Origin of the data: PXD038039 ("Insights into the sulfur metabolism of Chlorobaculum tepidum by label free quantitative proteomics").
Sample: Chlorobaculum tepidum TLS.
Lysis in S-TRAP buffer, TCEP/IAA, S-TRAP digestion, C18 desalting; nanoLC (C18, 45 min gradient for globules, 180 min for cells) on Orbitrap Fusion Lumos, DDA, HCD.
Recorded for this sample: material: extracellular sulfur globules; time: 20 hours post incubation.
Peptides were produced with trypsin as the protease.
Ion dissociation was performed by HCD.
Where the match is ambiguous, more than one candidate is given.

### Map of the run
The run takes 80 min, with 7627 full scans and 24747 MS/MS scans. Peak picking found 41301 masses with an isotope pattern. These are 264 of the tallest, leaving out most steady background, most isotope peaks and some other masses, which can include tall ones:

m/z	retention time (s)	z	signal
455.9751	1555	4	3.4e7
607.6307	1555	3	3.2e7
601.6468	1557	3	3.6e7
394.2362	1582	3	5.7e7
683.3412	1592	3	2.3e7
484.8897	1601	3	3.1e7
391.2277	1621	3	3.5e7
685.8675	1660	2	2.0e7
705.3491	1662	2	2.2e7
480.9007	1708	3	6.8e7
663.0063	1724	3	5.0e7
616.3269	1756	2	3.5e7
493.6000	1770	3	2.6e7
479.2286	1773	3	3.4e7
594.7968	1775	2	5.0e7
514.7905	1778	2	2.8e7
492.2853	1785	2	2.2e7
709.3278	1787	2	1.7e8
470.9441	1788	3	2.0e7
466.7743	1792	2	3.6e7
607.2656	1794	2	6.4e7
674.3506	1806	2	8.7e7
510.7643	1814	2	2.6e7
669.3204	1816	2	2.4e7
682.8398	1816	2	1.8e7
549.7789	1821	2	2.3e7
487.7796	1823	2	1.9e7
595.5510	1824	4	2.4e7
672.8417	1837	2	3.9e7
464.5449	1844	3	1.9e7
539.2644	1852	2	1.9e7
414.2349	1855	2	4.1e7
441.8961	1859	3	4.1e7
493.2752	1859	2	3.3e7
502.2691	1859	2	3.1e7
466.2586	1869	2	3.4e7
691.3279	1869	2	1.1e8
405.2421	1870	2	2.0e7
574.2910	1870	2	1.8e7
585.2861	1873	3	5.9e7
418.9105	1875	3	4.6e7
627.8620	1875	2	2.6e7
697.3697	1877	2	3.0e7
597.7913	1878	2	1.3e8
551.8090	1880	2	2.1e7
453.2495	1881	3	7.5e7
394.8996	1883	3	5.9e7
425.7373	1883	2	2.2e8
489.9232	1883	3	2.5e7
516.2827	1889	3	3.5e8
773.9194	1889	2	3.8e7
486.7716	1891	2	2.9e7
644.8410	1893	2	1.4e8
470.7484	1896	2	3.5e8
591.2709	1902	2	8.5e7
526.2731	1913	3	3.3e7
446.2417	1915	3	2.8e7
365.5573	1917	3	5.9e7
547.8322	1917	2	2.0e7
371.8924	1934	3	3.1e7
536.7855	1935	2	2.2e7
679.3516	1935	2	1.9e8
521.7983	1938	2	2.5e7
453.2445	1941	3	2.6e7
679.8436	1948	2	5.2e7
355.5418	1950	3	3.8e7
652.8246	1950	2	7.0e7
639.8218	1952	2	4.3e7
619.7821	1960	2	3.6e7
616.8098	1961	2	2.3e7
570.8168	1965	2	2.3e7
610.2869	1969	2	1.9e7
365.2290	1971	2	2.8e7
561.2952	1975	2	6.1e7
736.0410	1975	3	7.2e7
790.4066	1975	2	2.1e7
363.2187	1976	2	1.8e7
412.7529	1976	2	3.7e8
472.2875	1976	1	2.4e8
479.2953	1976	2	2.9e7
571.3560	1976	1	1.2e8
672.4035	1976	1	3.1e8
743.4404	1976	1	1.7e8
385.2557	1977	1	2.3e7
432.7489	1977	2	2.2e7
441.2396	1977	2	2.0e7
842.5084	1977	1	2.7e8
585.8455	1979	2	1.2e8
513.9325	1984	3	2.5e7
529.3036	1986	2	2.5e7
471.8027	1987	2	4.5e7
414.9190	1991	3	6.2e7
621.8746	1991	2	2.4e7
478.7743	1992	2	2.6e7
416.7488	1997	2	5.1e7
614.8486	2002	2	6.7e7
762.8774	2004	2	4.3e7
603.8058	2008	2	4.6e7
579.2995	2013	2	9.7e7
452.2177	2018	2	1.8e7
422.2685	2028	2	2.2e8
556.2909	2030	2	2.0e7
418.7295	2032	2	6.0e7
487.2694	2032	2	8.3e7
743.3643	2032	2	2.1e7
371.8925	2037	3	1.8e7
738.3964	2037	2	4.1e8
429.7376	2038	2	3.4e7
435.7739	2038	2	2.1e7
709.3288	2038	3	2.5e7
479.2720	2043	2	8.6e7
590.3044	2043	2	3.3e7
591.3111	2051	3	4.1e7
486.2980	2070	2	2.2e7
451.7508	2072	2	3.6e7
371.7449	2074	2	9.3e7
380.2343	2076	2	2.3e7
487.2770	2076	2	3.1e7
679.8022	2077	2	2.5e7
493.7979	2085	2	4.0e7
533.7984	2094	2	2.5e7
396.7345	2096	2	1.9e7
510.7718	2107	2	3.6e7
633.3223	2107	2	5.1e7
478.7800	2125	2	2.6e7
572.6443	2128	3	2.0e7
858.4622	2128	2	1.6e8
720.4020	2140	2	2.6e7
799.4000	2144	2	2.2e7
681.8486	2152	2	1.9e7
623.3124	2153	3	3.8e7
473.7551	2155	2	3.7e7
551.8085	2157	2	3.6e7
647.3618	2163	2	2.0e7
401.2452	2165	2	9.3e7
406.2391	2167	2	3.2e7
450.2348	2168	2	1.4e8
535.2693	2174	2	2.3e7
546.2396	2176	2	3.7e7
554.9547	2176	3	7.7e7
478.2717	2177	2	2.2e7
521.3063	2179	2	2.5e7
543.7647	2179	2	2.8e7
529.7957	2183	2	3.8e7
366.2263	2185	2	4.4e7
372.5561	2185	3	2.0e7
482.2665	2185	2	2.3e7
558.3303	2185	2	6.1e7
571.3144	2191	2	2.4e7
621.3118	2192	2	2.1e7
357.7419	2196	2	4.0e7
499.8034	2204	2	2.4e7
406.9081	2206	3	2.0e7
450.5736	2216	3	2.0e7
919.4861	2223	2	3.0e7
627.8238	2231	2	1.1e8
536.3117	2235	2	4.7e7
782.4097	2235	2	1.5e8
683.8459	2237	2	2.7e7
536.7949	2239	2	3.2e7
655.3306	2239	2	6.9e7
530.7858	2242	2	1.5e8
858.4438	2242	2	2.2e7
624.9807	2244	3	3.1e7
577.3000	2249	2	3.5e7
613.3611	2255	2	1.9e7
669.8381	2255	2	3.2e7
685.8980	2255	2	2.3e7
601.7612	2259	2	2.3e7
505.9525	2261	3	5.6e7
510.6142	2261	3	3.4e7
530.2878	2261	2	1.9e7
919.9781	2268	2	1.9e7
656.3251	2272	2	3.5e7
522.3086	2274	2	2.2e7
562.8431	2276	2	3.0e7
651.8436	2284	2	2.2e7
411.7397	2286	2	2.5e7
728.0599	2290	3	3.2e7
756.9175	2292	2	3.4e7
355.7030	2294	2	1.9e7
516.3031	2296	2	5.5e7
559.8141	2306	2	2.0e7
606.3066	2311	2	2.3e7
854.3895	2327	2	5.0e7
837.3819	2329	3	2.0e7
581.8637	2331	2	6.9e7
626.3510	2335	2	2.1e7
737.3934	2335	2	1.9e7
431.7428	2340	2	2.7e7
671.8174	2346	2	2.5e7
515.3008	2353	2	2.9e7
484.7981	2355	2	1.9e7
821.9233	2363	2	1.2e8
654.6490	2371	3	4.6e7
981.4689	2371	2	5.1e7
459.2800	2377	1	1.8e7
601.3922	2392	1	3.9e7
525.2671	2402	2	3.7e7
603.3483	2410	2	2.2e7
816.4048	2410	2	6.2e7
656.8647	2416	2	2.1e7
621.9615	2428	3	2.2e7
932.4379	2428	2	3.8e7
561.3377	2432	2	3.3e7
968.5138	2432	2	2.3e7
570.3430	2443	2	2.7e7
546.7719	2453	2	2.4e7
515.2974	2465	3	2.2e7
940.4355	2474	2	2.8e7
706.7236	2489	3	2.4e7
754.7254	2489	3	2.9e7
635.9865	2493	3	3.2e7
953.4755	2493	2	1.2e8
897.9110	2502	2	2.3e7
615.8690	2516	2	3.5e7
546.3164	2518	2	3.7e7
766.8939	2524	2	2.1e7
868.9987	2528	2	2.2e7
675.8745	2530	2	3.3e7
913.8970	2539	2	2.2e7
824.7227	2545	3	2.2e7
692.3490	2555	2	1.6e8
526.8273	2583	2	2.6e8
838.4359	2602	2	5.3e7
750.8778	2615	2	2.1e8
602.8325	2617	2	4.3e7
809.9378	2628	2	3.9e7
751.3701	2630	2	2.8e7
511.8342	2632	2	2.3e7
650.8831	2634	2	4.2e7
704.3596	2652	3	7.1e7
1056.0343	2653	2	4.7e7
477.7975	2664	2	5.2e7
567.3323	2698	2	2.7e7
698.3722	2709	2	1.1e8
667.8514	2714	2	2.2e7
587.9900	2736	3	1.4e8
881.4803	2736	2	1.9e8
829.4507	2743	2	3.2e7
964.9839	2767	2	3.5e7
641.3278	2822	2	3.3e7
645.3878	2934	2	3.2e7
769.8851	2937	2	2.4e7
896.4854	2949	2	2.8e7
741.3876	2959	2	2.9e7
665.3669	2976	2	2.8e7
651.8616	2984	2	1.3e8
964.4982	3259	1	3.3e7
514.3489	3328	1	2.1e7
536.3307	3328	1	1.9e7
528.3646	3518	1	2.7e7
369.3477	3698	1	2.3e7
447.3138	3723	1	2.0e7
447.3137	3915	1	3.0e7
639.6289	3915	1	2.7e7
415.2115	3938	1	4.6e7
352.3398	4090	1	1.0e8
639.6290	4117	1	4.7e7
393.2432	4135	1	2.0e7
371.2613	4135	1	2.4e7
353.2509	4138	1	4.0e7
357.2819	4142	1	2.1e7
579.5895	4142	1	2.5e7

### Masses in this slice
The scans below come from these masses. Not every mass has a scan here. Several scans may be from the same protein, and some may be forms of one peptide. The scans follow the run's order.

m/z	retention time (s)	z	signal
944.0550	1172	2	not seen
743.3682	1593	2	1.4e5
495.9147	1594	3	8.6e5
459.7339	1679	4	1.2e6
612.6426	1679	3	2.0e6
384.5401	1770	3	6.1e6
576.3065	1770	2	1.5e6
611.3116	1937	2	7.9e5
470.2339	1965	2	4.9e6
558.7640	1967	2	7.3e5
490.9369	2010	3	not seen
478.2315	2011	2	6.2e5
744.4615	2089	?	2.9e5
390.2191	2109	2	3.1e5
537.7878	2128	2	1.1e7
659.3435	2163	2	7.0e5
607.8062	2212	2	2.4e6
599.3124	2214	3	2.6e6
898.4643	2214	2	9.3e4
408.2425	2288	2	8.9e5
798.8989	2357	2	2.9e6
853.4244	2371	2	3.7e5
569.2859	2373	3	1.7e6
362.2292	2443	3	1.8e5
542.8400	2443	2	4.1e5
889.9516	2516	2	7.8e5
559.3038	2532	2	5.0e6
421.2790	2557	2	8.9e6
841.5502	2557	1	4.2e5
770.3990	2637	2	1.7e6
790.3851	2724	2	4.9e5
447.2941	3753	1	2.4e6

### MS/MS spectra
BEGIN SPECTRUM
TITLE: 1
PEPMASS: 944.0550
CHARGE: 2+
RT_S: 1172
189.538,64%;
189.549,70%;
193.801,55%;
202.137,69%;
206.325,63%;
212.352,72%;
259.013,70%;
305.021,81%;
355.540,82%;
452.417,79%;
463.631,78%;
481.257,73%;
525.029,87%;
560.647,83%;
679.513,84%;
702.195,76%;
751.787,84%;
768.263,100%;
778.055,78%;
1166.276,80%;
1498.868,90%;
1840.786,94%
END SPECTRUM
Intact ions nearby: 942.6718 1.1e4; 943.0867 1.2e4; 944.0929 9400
Candidate peptides: no peptide assigned

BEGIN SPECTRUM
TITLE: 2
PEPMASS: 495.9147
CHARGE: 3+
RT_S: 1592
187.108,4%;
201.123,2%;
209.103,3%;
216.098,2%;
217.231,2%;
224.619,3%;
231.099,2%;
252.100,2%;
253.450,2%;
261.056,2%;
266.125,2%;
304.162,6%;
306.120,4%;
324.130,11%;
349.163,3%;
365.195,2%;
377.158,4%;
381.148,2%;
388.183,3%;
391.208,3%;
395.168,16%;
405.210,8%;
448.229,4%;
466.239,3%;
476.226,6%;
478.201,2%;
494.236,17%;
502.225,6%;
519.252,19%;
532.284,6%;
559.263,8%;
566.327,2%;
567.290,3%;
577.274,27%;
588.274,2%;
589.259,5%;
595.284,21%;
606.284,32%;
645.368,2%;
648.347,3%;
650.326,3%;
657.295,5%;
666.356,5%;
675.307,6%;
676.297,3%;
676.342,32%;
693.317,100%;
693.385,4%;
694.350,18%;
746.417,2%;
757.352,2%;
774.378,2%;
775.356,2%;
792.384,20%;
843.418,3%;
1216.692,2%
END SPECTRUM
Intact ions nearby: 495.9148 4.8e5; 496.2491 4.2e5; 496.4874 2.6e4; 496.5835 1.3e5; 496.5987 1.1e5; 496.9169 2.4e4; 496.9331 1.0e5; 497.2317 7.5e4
Candidate peptides:
1) EGHAVTVVSSNTER - 0.99
From: NmrA-like domain-containing protein (CT1084, Q8KDG6)
Fragment ions:
int. VS 187.11
int. VT 201.12
int. HA 209.10
int. NT 216.10
int. TE 231.10
int. GHA 266.13
y2+ 304.16
b3-H2O+ 306.12
b3+ 324.13
int. GHAV 365.20
b4-H2O+ 377.16
y3-NH3+ 388.18
b4+ 395.17
y3+ 405.21
a5+ 466.24
b5-H2O+ 476.23
b5+ 494.24
y4-NH3+ 502.23
y4+ 519.25
a6+ 567.29
b6-H2O+ 577.27
y5-H2O+ 588.27
y5-NH3+ 589.26
b6+ 595.28
y5+ 606.28
a7+ 666.36
y6-H2O+ 675.31
b7-H2O+ 676.34
y6+ 693.32
b7+ 694.35
y7-H2O+ 774.38
y7-NH3+ 775.36
y7+ 792.38

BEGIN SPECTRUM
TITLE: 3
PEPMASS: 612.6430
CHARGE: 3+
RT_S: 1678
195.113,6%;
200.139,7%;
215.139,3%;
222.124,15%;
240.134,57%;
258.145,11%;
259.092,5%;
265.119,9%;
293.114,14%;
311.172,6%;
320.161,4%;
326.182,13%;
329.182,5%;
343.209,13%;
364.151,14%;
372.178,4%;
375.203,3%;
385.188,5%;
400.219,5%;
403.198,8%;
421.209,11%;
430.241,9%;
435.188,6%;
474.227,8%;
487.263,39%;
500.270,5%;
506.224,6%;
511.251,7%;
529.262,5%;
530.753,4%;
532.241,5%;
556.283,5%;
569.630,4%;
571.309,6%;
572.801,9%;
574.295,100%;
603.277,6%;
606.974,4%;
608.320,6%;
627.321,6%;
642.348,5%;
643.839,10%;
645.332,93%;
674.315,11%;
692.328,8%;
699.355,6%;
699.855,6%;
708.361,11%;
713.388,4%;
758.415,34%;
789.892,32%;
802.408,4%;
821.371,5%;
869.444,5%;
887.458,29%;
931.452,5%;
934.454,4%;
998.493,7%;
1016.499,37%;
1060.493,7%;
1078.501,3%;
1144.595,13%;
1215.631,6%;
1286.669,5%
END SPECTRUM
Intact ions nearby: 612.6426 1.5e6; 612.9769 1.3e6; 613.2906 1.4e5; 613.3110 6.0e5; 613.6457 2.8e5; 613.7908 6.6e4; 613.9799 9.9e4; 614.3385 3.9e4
Candidate peptides:
1) EKYEAAKEELASGSPAR - 0.99
From: Outer membrane lipoprotein BamD-like domain-containing protein (CT0017, Q8KGF1)
Fragment ions:
int. AK 200.14
b2-H2O+ 240.13
b2+ 258.15
int. EE 259.09
int. YE-CO 265.12
int. YE 293.11
int. AKE-H2O 311.17
y3-NH3+ 326.18
int. AKE 329.18
y3+ 343.21
int. YEA 364.15
int. EEL 372.18
int. EAAK 400.22
b3-H2O+ 403.20
b3+ 421.21
y4+ 430.24
int. YEAA 435.19
y5+ 487.26
int. KEEL 500.27
b9-H2O++ 530.75
b4-H2O+ 532.24
y6-H2O+ 556.28
y16+++ 569.63
y11++ 572.80
y6+ 574.30
b5-H2O+ 603.28
prec-NH3+++ 606.97
y12++ 608.32
y7-H2O+ 627.32
y13++ 643.84
y7+ 645.33
b6-H2O+ 674.32
b6+ 692.33
y14-H2O++ 699.36
y14-H2O++ M+1 699.86
y14++ 708.36
y8+ 758.42
y15++ 789.89
b7-H2O+ 802.41
y9-H2O+ 869.44
y9+ 887.46
b8-H2O+ 931.45
y10-H2O+ 998.49
y10+ 1016.50
b9-H2O+ 1060.49
b9+ 1078.50
y11+ 1144.60
y12+ 1215.63
y13+ 1286.67

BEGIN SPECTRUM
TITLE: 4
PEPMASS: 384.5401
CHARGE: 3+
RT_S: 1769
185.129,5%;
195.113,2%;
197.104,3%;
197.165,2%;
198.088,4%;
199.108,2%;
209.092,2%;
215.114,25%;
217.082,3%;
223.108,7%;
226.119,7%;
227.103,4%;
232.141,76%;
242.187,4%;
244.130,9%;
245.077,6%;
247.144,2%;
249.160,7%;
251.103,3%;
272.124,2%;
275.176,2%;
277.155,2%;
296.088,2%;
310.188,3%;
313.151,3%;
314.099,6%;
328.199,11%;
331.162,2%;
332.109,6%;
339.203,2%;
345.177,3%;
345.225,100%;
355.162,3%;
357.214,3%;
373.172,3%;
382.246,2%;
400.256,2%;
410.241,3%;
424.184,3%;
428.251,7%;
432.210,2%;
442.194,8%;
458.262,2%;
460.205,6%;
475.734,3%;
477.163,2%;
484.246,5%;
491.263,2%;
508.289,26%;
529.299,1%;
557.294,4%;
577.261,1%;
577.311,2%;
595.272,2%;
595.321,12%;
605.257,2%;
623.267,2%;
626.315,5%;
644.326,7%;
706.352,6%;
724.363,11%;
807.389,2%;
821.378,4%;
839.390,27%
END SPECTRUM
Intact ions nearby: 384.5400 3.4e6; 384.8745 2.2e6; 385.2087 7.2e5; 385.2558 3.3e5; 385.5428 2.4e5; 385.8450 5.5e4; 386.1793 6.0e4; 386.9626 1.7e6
Candidate peptides:
1) ALKDESYLGR - 0.99
From: NmrA-like domain-containing protein (CT1084, Q8KDG6)
Fragment ions:
b2+ 185.13
y2-NH3+ 215.11
int. ES 217.08
int. SY-CO 223.11
y2+ 232.14
int. LK 242.19
int. KD 244.13
int. DE 245.08
int. YL-CO 249.16
int. SY 251.10
int. YL 277.16
int. DES-H2O 314.10
y3-NH3+ 328.20
int. DES 332.11
y3+ 345.23
int. KDE-H2O 355.16
int. LKD 357.21
int. KDE 373.17
a4+ 400.26
b4-H2O+ 410.24
b4+ 428.25
int. KDES 460.21
y8-NH3++ 475.73
y8++ 484.25
y4-NH3+ 491.26
y4+ 508.29
a5+ 529.30
b5+ 557.29
y5-H2O+ 577.31
y5+ 595.32
b6-H2O+ 626.32
b6+ 644.33
y6-H2O+ 706.35
y6+ 724.36
b7+ 807.39
y7-H2O+ 821.38
y7+ 839.39

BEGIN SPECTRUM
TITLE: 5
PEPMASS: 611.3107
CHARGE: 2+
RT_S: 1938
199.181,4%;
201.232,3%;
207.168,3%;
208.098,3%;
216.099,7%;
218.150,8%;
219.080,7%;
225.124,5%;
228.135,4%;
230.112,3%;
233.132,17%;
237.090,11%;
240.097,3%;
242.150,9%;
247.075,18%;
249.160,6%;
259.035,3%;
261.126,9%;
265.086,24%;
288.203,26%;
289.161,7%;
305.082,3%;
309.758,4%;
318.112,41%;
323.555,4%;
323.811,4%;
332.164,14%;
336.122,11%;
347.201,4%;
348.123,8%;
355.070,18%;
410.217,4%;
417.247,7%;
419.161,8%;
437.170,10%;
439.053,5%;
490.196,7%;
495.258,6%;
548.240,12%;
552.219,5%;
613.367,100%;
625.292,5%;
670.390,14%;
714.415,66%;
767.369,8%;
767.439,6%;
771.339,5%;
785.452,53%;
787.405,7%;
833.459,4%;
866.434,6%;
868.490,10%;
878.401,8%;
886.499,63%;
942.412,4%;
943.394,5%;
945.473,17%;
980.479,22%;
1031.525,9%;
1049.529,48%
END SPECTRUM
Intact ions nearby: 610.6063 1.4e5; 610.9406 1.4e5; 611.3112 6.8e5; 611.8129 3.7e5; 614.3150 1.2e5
Candidate peptides:
1) ATM(diox)TATPVELR - 0.90
From: Outer membrane lipoprotein BamD-like domain-containing protein (CT0017, Q8KGF1)
Fragment ions:
int. TM(diox)-CO 237.09
int. TM(diox)-H2O 247.08
int. TM(diox) 265.09
y2+ 288.20
b3-H2O+ 318.11
b3+ 336.12
y3+ 417.25
b4-H2O+ 419.16
b4+ 437.17
b5-H2O+ 490.20
y5+ 613.37
y6+ 714.42
y7-H2O+ 767.44
y7+ 785.45
y8-H2O+ 868.49
y8+ 886.50
y9-H2O+ 1031.53
y9+ 1049.53

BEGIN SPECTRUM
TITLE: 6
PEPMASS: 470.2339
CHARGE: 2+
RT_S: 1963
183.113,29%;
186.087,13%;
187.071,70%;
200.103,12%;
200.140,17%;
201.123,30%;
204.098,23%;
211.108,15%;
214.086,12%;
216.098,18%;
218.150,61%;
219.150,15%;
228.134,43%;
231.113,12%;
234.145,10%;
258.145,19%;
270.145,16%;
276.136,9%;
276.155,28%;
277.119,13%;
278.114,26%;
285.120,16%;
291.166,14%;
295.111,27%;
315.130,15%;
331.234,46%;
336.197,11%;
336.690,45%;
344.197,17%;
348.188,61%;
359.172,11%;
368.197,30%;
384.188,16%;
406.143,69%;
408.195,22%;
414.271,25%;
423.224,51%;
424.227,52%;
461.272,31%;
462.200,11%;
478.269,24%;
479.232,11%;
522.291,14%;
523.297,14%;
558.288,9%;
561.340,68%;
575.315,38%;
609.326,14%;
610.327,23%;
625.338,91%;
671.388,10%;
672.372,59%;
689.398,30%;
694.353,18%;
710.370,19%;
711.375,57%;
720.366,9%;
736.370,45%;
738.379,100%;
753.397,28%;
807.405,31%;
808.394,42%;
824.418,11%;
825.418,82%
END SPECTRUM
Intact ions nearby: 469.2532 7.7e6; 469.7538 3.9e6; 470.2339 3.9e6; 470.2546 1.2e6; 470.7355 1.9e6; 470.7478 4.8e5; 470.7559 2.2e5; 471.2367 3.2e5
Candidate peptides:
1) DAQFM(ox)LAK - 0.99
From: Outer membrane lipoprotein BamD-like domain-containing protein (CT0017, Q8KGF1)
Fragment ions:
b2+ 187.07
y2-H2O+ 200.14
y2-NH3+ 201.12
y2+ 218.15
b3+ 315.13
y3+ 331.23
int. FM(ox)L 408.20
y4-CH4SO+ 414.27
b4+ 462.20
y4+ 478.27
int. FM(ox)LA 479.23
y5-CH4SO+ 561.34
y5+ 625.34
y6-CH4SO+ 689.40
y6-NH3+ 736.37
y6+ 753.40
y7-NH3+ 807.41
Probably co-isolated: INTSVFEK, charge 2, m/z 469.25; its peaks: b2+ 228.13, y2+ 276.16, y3+ 423.22, y4+ 522.29, y5+ 609.33, y6+ 710.37, y7+ 824.42

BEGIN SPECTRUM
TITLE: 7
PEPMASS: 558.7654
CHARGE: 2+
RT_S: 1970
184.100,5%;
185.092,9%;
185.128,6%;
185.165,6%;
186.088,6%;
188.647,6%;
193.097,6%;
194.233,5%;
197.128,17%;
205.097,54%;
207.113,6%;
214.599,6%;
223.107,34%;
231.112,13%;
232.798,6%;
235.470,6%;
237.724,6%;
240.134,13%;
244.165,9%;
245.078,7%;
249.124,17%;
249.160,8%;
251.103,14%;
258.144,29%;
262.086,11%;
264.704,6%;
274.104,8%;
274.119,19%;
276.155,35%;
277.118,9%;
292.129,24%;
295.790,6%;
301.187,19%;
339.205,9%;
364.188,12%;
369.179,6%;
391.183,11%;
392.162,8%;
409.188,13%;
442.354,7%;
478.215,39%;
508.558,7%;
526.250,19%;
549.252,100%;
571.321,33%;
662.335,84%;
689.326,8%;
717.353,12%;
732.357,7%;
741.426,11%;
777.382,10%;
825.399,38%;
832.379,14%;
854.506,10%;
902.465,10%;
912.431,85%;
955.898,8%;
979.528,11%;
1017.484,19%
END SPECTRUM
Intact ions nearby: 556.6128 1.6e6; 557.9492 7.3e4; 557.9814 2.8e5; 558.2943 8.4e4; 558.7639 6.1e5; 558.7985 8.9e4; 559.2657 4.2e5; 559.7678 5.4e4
Candidate peptides:
1) GFSYIASDEK - 0.99
From: NmrA-like domain-containing protein (CT1084, Q8KDG6)
Fragment ions:
int. IA 185.13
b2+ 205.10
int. SY-CO 223.11
int. DE 245.08
int. SY 251.10
y2-H2O+ 258.14
int. ASD 274.10
b3-H2O+ 274.12
y2+ 276.16
b3+ 292.13
int. SYI 364.19
y3+ 391.18
y4+ 478.22
y5+ 549.25
y6+ 662.34
y7+ 825.40
y8+ 912.43

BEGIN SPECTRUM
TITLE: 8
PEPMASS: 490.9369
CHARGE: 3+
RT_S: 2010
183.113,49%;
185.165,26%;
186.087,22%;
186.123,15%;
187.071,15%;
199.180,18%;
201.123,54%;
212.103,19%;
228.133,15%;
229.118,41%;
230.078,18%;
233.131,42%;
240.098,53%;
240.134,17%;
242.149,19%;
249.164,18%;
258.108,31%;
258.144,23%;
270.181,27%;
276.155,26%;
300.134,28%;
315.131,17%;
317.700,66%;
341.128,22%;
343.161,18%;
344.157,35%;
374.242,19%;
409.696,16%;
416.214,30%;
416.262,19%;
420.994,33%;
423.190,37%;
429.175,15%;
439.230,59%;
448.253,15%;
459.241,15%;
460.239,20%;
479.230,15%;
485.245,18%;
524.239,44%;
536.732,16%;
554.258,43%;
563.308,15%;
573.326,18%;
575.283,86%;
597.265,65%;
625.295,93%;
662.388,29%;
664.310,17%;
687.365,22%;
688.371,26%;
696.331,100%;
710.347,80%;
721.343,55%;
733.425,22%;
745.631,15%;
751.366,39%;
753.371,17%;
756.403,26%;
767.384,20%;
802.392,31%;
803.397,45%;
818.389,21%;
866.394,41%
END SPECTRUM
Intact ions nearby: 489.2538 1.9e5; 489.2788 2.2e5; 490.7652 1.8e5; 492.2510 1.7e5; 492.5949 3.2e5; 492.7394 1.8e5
Candidate peptides:
1) KKEYILAADTYR - 0.90
From: Outer membrane lipoprotein BamD-like domain-containing protein (CT0017, Q8KGF1)
Fragment ions:
y3+ 439.23
y4+ 554.26
y5+ 625.30
b5+ 662.39
y6+ 696.33

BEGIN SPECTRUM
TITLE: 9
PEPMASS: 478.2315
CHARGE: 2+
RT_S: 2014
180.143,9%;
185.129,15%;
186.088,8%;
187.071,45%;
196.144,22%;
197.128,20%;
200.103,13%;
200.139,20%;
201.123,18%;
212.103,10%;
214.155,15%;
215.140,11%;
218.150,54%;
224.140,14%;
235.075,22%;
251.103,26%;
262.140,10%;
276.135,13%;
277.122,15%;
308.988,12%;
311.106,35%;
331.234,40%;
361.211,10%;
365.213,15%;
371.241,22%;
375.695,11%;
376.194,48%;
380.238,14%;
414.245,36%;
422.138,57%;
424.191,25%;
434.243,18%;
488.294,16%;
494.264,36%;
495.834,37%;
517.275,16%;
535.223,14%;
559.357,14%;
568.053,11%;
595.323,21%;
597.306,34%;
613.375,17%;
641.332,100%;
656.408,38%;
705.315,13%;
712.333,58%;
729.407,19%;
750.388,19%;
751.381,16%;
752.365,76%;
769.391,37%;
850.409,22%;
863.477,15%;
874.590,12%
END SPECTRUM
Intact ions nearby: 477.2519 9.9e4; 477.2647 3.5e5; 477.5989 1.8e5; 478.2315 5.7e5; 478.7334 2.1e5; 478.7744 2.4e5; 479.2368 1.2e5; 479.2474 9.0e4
Compared with scan 6, the neutral mass is about 16.00 Da heavier. Recurring here: scan 6's b2+, y2+ and y3+. Moved by the same mass: that scan's y4+ to 494.26, y5+ to 641.33, y6+ to 769.39.
Candidate peptides:
1) DAQFM(diox)LAK - 0.90
From: Outer membrane lipoprotein BamD-like domain-containing protein (CT0017, Q8KGF1)
Fragment ions:
b2+ 187.07
y2-H2O+ 200.14
y2-NH3+ 201.12
y2+ 218.15
y3+ 331.23
int. FM(diox)L 424.19
y4+ 494.26
y5+ 641.33
y6-NH3+ 752.37
y6+ 769.39

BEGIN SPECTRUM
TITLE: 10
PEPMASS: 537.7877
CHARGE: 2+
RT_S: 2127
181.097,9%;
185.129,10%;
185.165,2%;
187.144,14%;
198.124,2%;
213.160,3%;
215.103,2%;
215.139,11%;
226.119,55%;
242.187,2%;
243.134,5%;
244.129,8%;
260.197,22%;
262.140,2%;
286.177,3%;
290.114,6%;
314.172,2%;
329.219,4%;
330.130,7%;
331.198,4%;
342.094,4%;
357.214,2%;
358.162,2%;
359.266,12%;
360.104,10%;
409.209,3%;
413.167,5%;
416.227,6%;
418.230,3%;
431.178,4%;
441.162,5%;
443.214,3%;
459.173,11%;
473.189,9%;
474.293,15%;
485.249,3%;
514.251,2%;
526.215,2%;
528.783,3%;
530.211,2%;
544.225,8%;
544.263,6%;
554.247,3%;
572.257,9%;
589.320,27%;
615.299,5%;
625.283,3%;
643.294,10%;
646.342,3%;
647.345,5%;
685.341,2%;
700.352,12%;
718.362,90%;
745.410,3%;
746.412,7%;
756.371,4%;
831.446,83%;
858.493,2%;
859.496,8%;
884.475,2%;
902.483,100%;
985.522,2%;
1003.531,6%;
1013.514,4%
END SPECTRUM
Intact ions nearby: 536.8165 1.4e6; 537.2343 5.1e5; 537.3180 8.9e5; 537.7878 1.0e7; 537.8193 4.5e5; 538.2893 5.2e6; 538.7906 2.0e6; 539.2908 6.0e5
Candidate peptides:
1) ATALEDDVLK - 0.99
From: Outer membrane lipoprotein BamD-like domain-containing protein (CT0017, Q8KGF1)
Fragment ions:
int. AL 185.13
int. VL-CO 185.17
int. VL 213.16
int. DV 215.10
int. LE-CO 215.14
b3-H2O+ 226.12
y2-H2O+ 242.19
int. LE 243.13
b3+ 244.13
y2+ 260.20
int. TAL 286.18
int. ALE 314.17
a4+ 329.22
int. DDV 330.13
int. EDD-H2O 342.09
b4+ 357.21
int. LED 358.16
y3+ 359.27
int. EDD 360.10
y7++ 416.23
int. DDVL 443.21
int. EDDV 459.17
int. LEDD 473.19
y4+ 474.29
prec-H2O++ 528.78
y5+ 589.32
y6-H2O+ 700.35
y6+ 718.36
y7+ 831.45
y8-H2O+ 884.48
y8+ 902.48
y9-H2O+ 985.52
y9+ 1003.53

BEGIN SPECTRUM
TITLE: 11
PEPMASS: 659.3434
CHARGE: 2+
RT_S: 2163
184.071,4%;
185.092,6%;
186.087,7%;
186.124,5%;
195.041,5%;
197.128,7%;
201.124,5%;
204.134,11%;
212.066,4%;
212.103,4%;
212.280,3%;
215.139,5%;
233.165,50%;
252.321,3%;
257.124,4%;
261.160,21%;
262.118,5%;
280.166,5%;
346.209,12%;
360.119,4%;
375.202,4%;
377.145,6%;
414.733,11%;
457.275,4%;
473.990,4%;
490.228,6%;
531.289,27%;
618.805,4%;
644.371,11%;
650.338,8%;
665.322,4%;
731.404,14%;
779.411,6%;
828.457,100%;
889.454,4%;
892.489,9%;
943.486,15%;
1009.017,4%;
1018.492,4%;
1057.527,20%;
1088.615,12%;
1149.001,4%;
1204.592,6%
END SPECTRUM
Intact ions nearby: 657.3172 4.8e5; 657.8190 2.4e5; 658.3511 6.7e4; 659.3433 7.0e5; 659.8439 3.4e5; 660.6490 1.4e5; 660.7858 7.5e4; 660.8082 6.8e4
Candidate peptides:
1) LFNDPSLGGAAGAK - 0.99
From: C-type cytochrome, putative (CT0188, Q8KFY2)
Fragment ions:
int. PS 185.09
int. GGA 186.09
y2-NH3+ 201.12
a2+ 233.17
int. GGAA 257.12
b2+ 261.16
int. FN 262.12
y4+ 346.21
b3+ 375.20
int. FND 377.15
y10++ 414.73
b4+ 490.23
y7+ 531.29
y8+ 644.37
prec-H2O++ 650.34
y9+ 731.40
y10+ 828.46
y11+ 943.49
y12+ 1057.53
y13+ 1204.59

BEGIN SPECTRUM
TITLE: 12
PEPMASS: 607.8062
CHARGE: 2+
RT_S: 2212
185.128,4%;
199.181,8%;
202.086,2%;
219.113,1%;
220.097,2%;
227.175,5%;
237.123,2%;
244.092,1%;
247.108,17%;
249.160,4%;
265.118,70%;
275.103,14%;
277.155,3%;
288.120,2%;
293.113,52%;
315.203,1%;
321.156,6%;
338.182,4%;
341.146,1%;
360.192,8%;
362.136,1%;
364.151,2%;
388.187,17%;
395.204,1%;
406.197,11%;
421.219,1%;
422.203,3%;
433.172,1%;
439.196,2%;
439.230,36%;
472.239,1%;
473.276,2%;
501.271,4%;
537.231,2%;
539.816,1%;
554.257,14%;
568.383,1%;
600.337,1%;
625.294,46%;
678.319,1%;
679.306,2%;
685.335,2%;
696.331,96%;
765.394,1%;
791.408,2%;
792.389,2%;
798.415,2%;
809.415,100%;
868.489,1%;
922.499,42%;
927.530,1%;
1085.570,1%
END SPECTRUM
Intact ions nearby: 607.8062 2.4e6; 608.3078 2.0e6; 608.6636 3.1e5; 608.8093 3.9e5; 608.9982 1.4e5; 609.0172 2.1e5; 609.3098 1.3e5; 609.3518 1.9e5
Relative to scan 8, the neutral mass is about 256.19 Da lighter. Shared peaks include scan 8's y3+, y4+, y5+ and y6+. Shifted by that mass: scan 8's b5+ to 406.20 (b3+ here).
Candidate peptides:
1) EYILAADTYR - 0.99
From: Outer membrane lipoprotein BamD-like domain-containing protein (CT0017, Q8KGF1)
Fragment ions:
int. LA 185.13
int. IL-CO 199.18
int. IL 227.18
int. YI-CO 249.16
a2+ 265.12
b2-H2O+ 275.10
int. YI 277.16
int. ADT 288.12
b2+ 293.11
y2-NH3+ 321.16
y2+ 338.18
b3-H2O+ 388.19
b3+ 406.20
y3-H2O+ 421.22
y3-NH3+ 422.20
y3+ 439.23
b4-H2O+ 501.27
y4-NH3+ 537.23
y4+ 554.26
y5+ 625.29
y6-H2O+ 678.32
y6-NH3+ 679.31
y6+ 696.33
y7-H2O+ 791.41
y7-NH3+ 792.39
y7+ 809.42
y8+ 922.50
y9+ 1085.57

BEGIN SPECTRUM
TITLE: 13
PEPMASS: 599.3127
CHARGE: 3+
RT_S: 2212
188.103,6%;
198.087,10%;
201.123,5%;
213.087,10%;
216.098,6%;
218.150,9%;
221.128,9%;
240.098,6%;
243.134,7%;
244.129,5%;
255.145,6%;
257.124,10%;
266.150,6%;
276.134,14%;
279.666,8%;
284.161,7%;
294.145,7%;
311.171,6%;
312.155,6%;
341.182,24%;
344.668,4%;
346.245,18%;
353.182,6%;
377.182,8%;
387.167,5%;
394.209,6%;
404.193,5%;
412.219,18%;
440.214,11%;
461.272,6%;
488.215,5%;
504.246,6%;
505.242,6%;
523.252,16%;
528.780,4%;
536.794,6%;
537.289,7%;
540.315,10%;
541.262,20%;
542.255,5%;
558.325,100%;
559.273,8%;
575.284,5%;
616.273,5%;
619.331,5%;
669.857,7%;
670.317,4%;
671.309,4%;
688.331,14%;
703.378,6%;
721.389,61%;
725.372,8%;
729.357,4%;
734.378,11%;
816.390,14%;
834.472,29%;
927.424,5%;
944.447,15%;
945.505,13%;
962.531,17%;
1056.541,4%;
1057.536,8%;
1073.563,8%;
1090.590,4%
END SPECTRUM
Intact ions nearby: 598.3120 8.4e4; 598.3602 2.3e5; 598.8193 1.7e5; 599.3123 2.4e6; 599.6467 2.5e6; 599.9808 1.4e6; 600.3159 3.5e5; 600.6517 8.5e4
Candidate peptides:
1) QSIETFQQLYPDKAK - 0.99
From: Outer membrane lipoprotein BamD-like domain-containing protein (CT0017, Q8KGF1)
Fragment ions:
a2+ 188.10
b2-H2O+ 198.09
y2-NH3+ 201.12
int. PD 213.09
b2+ 216.10
y2+ 218.15
int. IE 243.13
int. DK 244.13
int. QQ 257.12
int. FQ 276.13
y5++ 279.67
b3-H2O+ 311.17
b3-NH3+ 312.16
int. PDK 341.18
y3+ 346.25
int. TFQ 377.18
int. FQQ 404.19
int. PDKA 412.22
b4-H2O+ 440.21
y4+ 461.27
int. YPDK 504.25
int. TFQQ 505.24
y9-H2O++ 536.79
y9-NH3++ 537.29
y5-H2O+ 540.32
b5-H2O+ 541.26
y5+ 558.33
b5+ 559.27
y10++ 619.33
y11++ 669.86
b6-H2O+ 688.33
y6-H2O+ 703.38
y6+ 721.39
y12-H2O++ 725.37
y12++ 734.38
b7-H2O+ 816.39
y7+ 834.47
b8-H2O+ 944.45
y8-NH3+ 945.51
y8+ 962.53
b9-H2O+ 1057.54
y9-NH3+ 1073.56
y9+ 1090.59

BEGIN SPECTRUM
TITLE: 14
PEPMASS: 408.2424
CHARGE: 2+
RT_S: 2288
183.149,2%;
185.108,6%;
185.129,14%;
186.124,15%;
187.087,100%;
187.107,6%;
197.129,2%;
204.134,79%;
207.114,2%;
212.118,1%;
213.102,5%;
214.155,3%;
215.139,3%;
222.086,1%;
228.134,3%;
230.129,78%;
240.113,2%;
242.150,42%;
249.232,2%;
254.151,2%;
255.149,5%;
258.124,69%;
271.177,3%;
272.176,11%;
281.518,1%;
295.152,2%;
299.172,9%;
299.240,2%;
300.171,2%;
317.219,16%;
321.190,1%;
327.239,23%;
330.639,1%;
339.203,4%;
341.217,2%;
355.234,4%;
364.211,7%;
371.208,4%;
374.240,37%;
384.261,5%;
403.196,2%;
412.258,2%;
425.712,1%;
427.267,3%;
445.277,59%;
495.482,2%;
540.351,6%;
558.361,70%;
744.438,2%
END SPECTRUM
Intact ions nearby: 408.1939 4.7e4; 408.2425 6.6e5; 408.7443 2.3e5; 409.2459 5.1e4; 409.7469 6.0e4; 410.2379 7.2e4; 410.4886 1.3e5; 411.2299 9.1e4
Candidate peptides:
1) AWIAGIGK - 0.99
From: NmrA-like domain-containing protein (CT1084, Q8KDG6)
Fragment ions:
int. IA 185.13
y2-H2O+ 186.12
y2-NH3+ 187.11
y2+ 204.13
int. GIG 228.13
a2+ 230.13
b2-H2O+ 240.11
int. IAG 242.15
b2+ 258.12
int. WI-CO 272.18
int. AGIG 299.17
int. WI 300.17
y3+ 317.22
int. IAGI 355.23
y7-NH3++ 364.21
b3+ 371.21
y4+ 374.24
y5+ 445.28
y6+ 558.36
y7+ 744.44

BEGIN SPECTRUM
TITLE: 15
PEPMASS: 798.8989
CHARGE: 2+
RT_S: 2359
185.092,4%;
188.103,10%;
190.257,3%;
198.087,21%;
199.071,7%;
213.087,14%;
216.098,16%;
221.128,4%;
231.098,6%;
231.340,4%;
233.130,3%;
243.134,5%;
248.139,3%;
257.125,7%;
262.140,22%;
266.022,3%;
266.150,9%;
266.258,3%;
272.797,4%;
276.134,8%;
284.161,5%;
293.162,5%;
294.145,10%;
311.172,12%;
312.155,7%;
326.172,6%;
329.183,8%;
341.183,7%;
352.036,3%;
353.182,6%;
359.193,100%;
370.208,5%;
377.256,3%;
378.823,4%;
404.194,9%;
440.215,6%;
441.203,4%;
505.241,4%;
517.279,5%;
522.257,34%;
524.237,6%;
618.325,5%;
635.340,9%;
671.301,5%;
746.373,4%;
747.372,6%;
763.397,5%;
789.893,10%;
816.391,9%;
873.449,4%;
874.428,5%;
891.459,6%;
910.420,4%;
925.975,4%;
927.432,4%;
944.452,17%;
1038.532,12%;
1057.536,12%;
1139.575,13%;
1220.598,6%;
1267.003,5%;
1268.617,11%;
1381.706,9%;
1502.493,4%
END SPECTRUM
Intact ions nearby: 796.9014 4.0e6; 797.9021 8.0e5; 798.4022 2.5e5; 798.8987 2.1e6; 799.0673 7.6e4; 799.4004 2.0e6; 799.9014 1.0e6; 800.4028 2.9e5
Against scan 13, this peptide measures about 199.13 Da lighter. Recurring here: that scan's b2+. Shifted by that mass: scan 13's y4+ to 262.14 (y2+ here), y5+ to 359.19 (y3+ here), y6+ to 522.26 (y4+ here), y7+ to 635.34 (y5+ here), y8+ to 763.40 (y6+ here).
Candidate peptides:
1) QSIETFQQLYPDK - 0.99
From: Outer membrane lipoprotein BamD-like domain-containing protein (CT0017, Q8KGF1)
Fragment ions:
int. PD-CO 185.09
a2+ 188.10
b2-H2O+ 198.09
b2-NH3+ 199.07
int. PD 213.09
b2+ 216.10
int. ET 231.10
int. IE 243.13
int. FQ-CO 248.14
int. QQ 257.13
y2+ 262.14
int. FQ 276.13
b3-H2O+ 311.17
b3-NH3+ 312.16
b3+ 329.18
y3-H2O+ 341.18
y3+ 359.19
int. QQL 370.21
int. FQQ 404.19
b4-H2O+ 440.22
b4-NH3+ 441.20
int. TFQQ 505.24
int. FQQL 517.28
y4+ 522.26
y5+ 635.34
y6-NH3+ 746.37
y6+ 763.40
prec-H2O++ 789.89
b7-H2O+ 816.39
y7-H2O+ 873.45
y7-NH3+ 874.43
y7+ 891.46
b8-H2O+ 944.45
y8+ 1038.53
b9-H2O+ 1057.54
y9+ 1139.58
b10-H2O+ 1220.60
y10+ 1268.62
y11+ 1381.71

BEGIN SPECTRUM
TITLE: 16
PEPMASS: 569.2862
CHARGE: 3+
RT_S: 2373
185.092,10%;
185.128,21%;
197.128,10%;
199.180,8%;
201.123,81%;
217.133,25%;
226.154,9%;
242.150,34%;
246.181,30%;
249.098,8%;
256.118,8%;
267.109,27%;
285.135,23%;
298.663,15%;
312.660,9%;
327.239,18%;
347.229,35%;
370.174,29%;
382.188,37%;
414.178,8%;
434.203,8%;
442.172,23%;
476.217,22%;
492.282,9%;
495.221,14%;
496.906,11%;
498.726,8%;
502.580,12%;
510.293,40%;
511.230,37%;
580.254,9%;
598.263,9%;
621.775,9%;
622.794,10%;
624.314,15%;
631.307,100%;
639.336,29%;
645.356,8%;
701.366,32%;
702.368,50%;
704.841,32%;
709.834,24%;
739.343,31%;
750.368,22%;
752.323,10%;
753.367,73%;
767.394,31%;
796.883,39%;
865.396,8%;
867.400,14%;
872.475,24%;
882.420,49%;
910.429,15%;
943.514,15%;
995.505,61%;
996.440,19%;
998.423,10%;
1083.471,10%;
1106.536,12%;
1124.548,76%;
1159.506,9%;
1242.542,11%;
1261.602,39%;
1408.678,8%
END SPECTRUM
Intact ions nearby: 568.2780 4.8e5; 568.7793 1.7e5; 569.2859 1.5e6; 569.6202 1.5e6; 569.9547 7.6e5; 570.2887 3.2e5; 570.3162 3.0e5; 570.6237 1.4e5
Candidate peptides:
1) LSPFHELDQEYTVK - 0.99
From: Outer membrane lipoprotein BamD-like domain-containing protein (CT0017, Q8KGF1)
Fragment ions:
int. SP 185.09
b2+ 201.12
y2+ 246.18
int. HE-H2O 249.10
int. HE 267.11
int. FH 285.14
y3+ 347.23
int. PFH 382.19
int. FHE 414.18
y4-H2O+ 492.28
int. HELD 495.22
y12+++ 502.58
y4+ 510.29
int. PFHE 511.23
y10-NH3++ 622.79
int. PFHEL 624.31
y10++ 631.31
y5+ 639.34
y11++ 704.84
int. PFHELD 739.34
y6-NH3+ 750.37
y12++ 753.37
y6+ 767.39
y13++ 796.88
y7-NH3+ 865.40
y7+ 882.42
y8+ 995.51
y9-H2O+ 1106.54
y9+ 1124.55
y10+ 1261.60
y11+ 1408.68

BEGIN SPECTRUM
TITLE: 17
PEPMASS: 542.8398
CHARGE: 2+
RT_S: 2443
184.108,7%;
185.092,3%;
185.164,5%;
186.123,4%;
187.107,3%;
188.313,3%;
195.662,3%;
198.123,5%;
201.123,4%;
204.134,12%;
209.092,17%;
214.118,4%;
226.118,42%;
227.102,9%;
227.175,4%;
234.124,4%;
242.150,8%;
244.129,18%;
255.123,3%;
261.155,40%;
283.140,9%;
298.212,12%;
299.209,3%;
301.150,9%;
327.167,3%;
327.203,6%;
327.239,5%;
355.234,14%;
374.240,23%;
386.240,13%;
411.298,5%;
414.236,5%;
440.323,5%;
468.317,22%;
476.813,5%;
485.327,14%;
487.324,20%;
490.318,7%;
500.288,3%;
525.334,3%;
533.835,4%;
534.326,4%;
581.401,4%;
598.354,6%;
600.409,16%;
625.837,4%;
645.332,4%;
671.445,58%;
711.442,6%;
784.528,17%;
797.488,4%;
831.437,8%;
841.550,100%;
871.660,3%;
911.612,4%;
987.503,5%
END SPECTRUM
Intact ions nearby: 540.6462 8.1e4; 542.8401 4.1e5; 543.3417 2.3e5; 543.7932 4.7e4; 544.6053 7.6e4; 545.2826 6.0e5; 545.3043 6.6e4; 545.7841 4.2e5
Candidate peptides:
1) DKGIALLIGGK - 0.99
From: Sulfite reductase, dissimilatory-type, alpha subunit (dsrA-1, Q8K5E9)
Fragment ions:
y2-H2O+ 186.12
y2-NH3+ 187.11
y2+ 204.13
b2-H2O+ 226.12
b2-NH3+ 227.10
int. LL 227.18
int. GIA 242.15
b2+ 244.13
y3+ 261.16
b3-H2O+ 283.14
int. IAL 298.21
int. KGI 299.21
b3+ 301.15
int. GIAL 355.23
y4+ 374.24
a4+ 386.24
int. IALL 411.30
b4+ 414.24
y10-NH3++ 476.81
y10++ 485.33
y5+ 487.32
prec-H2O++ 533.84
prec-NH3++ 534.33
b6+ 598.35
y6+ 600.41
y7+ 671.45
b7+ 711.44
y8+ 784.53
y9+ 841.55

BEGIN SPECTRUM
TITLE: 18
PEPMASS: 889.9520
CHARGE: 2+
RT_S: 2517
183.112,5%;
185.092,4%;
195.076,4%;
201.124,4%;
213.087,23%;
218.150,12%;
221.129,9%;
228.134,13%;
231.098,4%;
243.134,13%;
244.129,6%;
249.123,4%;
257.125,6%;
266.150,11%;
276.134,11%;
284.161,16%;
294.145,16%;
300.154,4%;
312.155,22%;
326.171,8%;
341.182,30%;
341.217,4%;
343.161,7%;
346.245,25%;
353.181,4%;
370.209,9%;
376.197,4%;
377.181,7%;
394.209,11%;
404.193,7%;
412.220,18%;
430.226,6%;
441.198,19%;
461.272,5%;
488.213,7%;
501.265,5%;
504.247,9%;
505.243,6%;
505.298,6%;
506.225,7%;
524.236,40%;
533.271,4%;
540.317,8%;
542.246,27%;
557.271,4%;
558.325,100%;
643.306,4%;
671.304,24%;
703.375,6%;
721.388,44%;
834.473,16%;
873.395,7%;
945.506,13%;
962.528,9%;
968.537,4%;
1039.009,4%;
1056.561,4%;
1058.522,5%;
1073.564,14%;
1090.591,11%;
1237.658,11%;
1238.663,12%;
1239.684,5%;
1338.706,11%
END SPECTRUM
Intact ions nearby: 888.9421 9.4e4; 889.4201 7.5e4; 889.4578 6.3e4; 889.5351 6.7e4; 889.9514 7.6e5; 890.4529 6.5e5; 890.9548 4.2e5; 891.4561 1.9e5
Against scan 13, the neutral mass is about 17.03 Da lighter. Shared peaks include that scan's y2+, y3+, y4+, y5+, y6+, y7+, y8+ and y9+. Shifted by that mass: scan 13's b5+ to 542.25.
Candidate peptides:
1) (pyro)-QSIETFQQLYPDKAK - 0.99
From: Outer membrane lipoprotein BamD-like domain-containing protein (CT0017, Q8KGF1)
Fragment ions:
int. PD-CO 185.09
y2-NH3+ 201.12
int. PD 213.09
y2+ 218.15
int. TF-CO 221.13
int. ET 231.10
int. IE 243.13
int. DK 244.13
int. TF 249.12
int. QQ 257.13
int. FQ 276.13
a3+ 284.16
b3-H2O+ 294.15
b3+ 312.16
int. PDK 341.18
y3+ 346.25
int. QQL 370.21
int. TFQ 377.18
int. FQQ 404.19
int. PDKA 412.22
b4+ 441.20
y4+ 461.27
int. YPDK 504.25
int. TFQQ 505.24
int. ETFQ 506.23
b5-H2O+ 524.24
int. QQLY 533.27
y5-H2O+ 540.32
b5+ 542.25
y5+ 558.33
b6-H2O+ 671.30
y6-H2O+ 703.38
y6+ 721.39
y7+ 834.47
y8-NH3+ 945.51
y8+ 962.53
b9+ 1058.52
y9-NH3+ 1073.56
y9+ 1090.59
y10+ 1237.66
y10+ M+1 1238.66
y11+ 1338.71

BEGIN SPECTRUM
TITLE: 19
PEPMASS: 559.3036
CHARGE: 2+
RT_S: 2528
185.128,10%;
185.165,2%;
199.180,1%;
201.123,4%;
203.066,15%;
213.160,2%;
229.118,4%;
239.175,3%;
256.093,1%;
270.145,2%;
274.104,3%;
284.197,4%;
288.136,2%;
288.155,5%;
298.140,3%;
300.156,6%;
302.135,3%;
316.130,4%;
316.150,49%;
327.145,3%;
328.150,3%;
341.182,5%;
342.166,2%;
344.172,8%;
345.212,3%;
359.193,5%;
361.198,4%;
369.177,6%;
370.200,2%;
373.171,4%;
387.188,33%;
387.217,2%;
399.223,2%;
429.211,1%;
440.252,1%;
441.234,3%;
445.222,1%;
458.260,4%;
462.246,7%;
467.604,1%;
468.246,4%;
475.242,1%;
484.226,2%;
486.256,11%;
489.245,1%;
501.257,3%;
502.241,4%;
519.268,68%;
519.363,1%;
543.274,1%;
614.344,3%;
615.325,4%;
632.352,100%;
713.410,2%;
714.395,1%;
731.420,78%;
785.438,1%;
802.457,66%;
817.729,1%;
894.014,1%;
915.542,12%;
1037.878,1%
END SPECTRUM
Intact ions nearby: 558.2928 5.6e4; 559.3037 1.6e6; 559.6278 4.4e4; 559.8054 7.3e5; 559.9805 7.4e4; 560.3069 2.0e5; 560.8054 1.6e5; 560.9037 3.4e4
Candidate peptides:
1) SDLAVIGTWR - 0.99
From: Sulfite reductase, dissimilatory-type, alpha subunit (dsrA-1, Q8K5E9)
Fragment ions:
int. LA 185.13
int. VI-CO 185.17
int. DL-CO 201.12
b2+ 203.07
int. VI 213.16
int. DL 229.12
int. LAV 284.20
int. TW 288.14
a3+ 288.16
b3-H2O+ 298.14
int. DLA 300.16
b3+ 316.15
y2-NH3+ 344.17
a4+ 359.19
y2+ 361.20
b4-H2O+ 369.18
b4+ 387.19
int. DLAV 399.22
y3-NH3+ 445.22
a5+ 458.26
y3+ 462.25
b5-H2O+ 468.25
b5+ 486.26
y4-H2O+ 501.26
y4-NH3+ 502.24
y4+ 519.27
y5-H2O+ 614.34
y5-NH3+ 615.33
y5+ 632.35
y6-H2O+ 713.41
y6-NH3+ 714.40
y6+ 731.42
y7-NH3+ 785.44
y7+ 802.46
y8+ 915.54

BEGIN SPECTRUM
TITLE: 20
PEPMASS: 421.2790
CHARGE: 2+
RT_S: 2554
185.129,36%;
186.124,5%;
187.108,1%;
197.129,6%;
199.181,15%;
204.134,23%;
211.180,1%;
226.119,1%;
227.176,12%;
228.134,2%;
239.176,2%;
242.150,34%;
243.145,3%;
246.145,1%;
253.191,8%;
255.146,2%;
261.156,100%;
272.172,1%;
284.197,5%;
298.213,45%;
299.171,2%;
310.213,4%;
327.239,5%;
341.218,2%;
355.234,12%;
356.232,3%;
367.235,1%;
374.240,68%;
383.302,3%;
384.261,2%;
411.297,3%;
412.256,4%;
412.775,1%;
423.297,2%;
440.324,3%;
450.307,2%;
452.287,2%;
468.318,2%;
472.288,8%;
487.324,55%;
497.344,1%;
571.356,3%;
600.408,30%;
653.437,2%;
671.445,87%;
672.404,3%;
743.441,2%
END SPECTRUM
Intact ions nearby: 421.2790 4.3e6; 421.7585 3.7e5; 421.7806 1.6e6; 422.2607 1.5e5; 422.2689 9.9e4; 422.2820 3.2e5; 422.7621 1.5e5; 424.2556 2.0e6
Relative to scan 17, this peptide measures about 243.12 Da lighter. The peaks in common include scan 17's y2+, y3+, y4+, y5+, y6+ and y7+. Moved by the same mass: scan 17's b6+ to 355.23 (b4+ here), b7+ to 468.32 (b5+ here).
Candidate peptides:
1) GIALLIGGK - 0.99
From: Sulfite reductase, dissimilatory-type, alpha subunit (dsrA-1, Q8K5E9)
Fragment ions:
int. IA 185.13
y2-H2O+ 186.12
y2-NH3+ 187.11
int. LL-CO 199.18
y2+ 204.13
int. LL 227.18
int. IGG 228.13
b3+ 242.15
y3-H2O+ 243.15
y3+ 261.16
int. LIG 284.20
int. IAL 298.21
a4+ 327.24
int. LIGG 341.22
b4+ 355.23
y4-H2O+ 356.23
y4+ 374.24
int. IALL 411.30
a5+ 440.32
b5-H2O+ 450.31
b5+ 468.32
y5+ 487.32
y6+ 600.41
y7+ 671.45

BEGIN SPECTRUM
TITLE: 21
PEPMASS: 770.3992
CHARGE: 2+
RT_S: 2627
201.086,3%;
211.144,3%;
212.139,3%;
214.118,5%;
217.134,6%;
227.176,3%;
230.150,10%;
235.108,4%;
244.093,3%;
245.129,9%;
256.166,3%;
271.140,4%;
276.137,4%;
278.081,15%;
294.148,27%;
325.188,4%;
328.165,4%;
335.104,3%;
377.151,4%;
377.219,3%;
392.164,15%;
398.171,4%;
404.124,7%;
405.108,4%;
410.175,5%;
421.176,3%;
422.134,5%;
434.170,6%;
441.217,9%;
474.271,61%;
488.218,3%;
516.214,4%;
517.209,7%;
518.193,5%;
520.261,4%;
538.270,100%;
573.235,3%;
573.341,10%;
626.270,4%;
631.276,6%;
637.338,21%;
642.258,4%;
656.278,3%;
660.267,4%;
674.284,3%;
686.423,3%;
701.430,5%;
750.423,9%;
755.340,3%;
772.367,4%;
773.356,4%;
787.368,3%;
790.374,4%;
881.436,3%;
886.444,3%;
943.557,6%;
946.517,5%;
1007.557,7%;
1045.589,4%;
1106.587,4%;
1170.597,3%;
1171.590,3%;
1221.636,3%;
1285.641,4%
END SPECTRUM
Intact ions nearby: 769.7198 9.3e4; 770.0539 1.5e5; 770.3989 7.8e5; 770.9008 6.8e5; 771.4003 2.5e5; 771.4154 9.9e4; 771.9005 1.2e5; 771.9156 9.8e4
Candidate peptides:
1) VGVNM(diox)GSLIVPFM(ox)K - 0.90
From: Sulfite reductase, dissimilatory-type, alpha subunit (dsrA-1, Q8K5E9)
Fragment ions:
int. VN 214.12
int. PF-CO 217.13
int. LI 227.18
y2-CH4SO+ 230.15
int. PF 245.13
b3+ 256.17
int. GVN 271.14
y2-H2O+ 276.14
int. NM(diox) 278.08
y2+ 294.15
int. NM(diox)G 335.10
int. VNM(diox) 377.15
y3-CH4SO+ 377.22
int. PFM(ox) 392.16
int. M(diox)GSL 421.18
int. NM(diox)GS 422.13
int. GVNM(diox) 434.17
y3+ 441.22
y4-CH4SO+ 474.27
b5-NH3+ 516.21
y4-H2O+ 520.26
y4+ 538.27
b6-NH3+ 573.24
y5-CH4SO+ 573.34
y5+ 637.34
b7-NH3+ 660.27
y6-CH4SO+ 686.42
y6+ 750.42
b8-H2O+ 772.37
b8-NH3+ 773.36
b8+ 790.37
y9-CH4SO+ 943.56
y9+ 1007.56
y10-CH4SO+ 1106.59
y10+ 1170.60
y10+ M+1 1171.59

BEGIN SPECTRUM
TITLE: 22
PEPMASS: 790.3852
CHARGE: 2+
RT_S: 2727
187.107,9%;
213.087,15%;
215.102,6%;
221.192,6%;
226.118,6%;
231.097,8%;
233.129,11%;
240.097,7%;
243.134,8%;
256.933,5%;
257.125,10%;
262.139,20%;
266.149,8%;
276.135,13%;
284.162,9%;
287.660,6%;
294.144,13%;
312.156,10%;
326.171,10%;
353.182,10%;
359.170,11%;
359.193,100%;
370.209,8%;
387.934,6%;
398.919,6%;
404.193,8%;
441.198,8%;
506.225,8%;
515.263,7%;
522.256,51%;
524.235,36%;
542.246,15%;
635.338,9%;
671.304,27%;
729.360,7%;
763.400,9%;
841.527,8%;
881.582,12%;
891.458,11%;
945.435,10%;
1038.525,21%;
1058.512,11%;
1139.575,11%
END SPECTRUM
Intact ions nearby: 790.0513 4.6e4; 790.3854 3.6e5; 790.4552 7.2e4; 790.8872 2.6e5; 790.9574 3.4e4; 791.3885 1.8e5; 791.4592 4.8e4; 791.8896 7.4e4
Against scan 15, the neutral mass is about 17.03 Da lighter. Recurring here: scan 15's y2+, y3+, y4+, y5+, y6+, y7+, y8+ and y9+. Moved by the same mass: that scan's b3+ to 312.16.
Candidate peptides:
1) (pyro)-QSIETFQQLYPDK - 0.99
From: Outer membrane lipoprotein BamD-like domain-containing protein (CT0017, Q8KGF1)
Fragment ions:
int. PD 213.09
int. ET 231.10
int. IE 243.13
int. QQ 257.13
y2+ 262.14
int. FQ 276.14
a3+ 284.16
b3-H2O+ 294.14
b3+ 312.16
y3+ 359.19
int. QQL 370.21
int. FQQ 404.19
b4+ 441.20
int. ETFQ 506.23
y4+ 522.26
b5-H2O+ 524.24
b5+ 542.25
y5+ 635.34
b6-H2O+ 671.30
y6+ 763.40
y7+ 891.46
b8+ 945.44
y8+ 1038.53
b9+ 1058.51
y9+ 1139.58

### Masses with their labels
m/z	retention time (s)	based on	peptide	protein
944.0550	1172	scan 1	unassigned	-
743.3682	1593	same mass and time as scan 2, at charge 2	EGHAVTVVSSNTER	NmrA-like domain-containing protein (Q8KDG6)
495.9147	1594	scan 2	EGHAVTVVSSNTER	NmrA-like domain-containing protein (Q8KDG6)
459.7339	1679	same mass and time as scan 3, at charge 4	EKYEAAKEELASGSPAR	Outer membrane lipoprotein BamD-like domain-containing protein (Q8KGF1)
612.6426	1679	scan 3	EKYEAAKEELASGSPAR	Outer membrane lipoprotein BamD-like domain-containing protein (Q8KGF1)
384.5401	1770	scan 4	ALKDESYLGR	NmrA-like domain-containing protein (Q8KDG6)
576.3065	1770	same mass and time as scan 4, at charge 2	ALKDESYLGR	NmrA-like domain-containing protein (Q8KDG6)
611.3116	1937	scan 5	ATM(diox)TATPVELR	Outer membrane lipoprotein BamD-like domain-containing protein (Q8KGF1)
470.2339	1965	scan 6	DAQFM(ox)LAK	Outer membrane lipoprotein BamD-like domain-containing protein (Q8KGF1)
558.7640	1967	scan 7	GFSYIASDEK	NmrA-like domain-containing protein (Q8KDG6)
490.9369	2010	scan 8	KKEYILAADTYR	Outer membrane lipoprotein BamD-like domain-containing protein (Q8KGF1)
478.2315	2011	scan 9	DAQFM(diox)LAK	Outer membrane lipoprotein BamD-like domain-containing protein (Q8KGF1)
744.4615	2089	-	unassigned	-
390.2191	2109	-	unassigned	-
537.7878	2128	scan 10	ATALEDDVLK	Outer membrane lipoprotein BamD-like domain-containing protein (Q8KGF1)
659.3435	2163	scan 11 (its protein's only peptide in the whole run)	LFNDPSLGGAAGAK	C-type cytochrome, putative (Q8KFY2) (rests on one peptide)
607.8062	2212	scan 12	EYILAADTYR	Outer membrane lipoprotein BamD-like domain-containing protein (Q8KGF1)
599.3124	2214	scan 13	QSIETFQQLYPDKAK	Outer membrane lipoprotein BamD-like domain-containing protein (Q8KGF1)
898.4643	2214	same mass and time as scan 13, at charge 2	QSIETFQQLYPDKAK	Outer membrane lipoprotein BamD-like domain-containing protein (Q8KGF1)
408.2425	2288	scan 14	AWIAGIGK	NmrA-like domain-containing protein (Q8KDG6)
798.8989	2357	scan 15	QSIETFQQLYPDK	Outer membrane lipoprotein BamD-like domain-containing protein (Q8KGF1)
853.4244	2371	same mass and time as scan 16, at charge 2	LSPFHELDQEYTVK	Outer membrane lipoprotein BamD-like domain-containing protein (Q8KGF1)
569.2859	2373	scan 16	LSPFHELDQEYTVK	Outer membrane lipoprotein BamD-like domain-containing protein (Q8KGF1)
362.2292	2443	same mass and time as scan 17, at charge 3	DKGIALLIGGK	dsrA-1
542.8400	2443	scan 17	DKGIALLIGGK	dsrA-1
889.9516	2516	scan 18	(pyro)-QSIETFQQLYPDKAK	Outer membrane lipoprotein BamD-like domain-containing protein (Q8KGF1)
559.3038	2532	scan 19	SDLAVIGTWR	dsrA-1
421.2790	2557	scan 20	GIALLIGGK	dsrA-1
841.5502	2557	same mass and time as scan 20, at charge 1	GIALLIGGK	dsrA-1
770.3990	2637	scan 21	VGVNM(diox)GSLIVPFM(ox)K	dsrA-1
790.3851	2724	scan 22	(pyro)-QSIETFQQLYPDK	Outer membrane lipoprotein BamD-like domain-containing protein (Q8KGF1)
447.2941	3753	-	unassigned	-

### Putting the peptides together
- Scans 2, 4, 7 and 14: 4 peptides of NmrA-like domain-containing protein (CT1084, Q8KDG6). These scans cover residues 23-36, 83-90 and 189-208 of its 295 residues.
- Scans 3, 5, 6, 8, 9, 10, 12, 13, 15, 16, 18 and 22: 9 peptides of Outer membrane lipoprotein BamD-like domain-containing protein (CT0017, Q8KGF1). These scans cover residues 108-118, 147-156, 165-176, 190-197, 202-215, 257-273 and 345-359 of its 382 residues.
- Scans 17, 19, 20 and 21: 4 peptides of Sulfite reductase, dissimilatory-type, alpha subunit (dsrA-1, Q8K5E9). These scans cover residues 242-251, 319-329 and 334-347 of its 416 residues.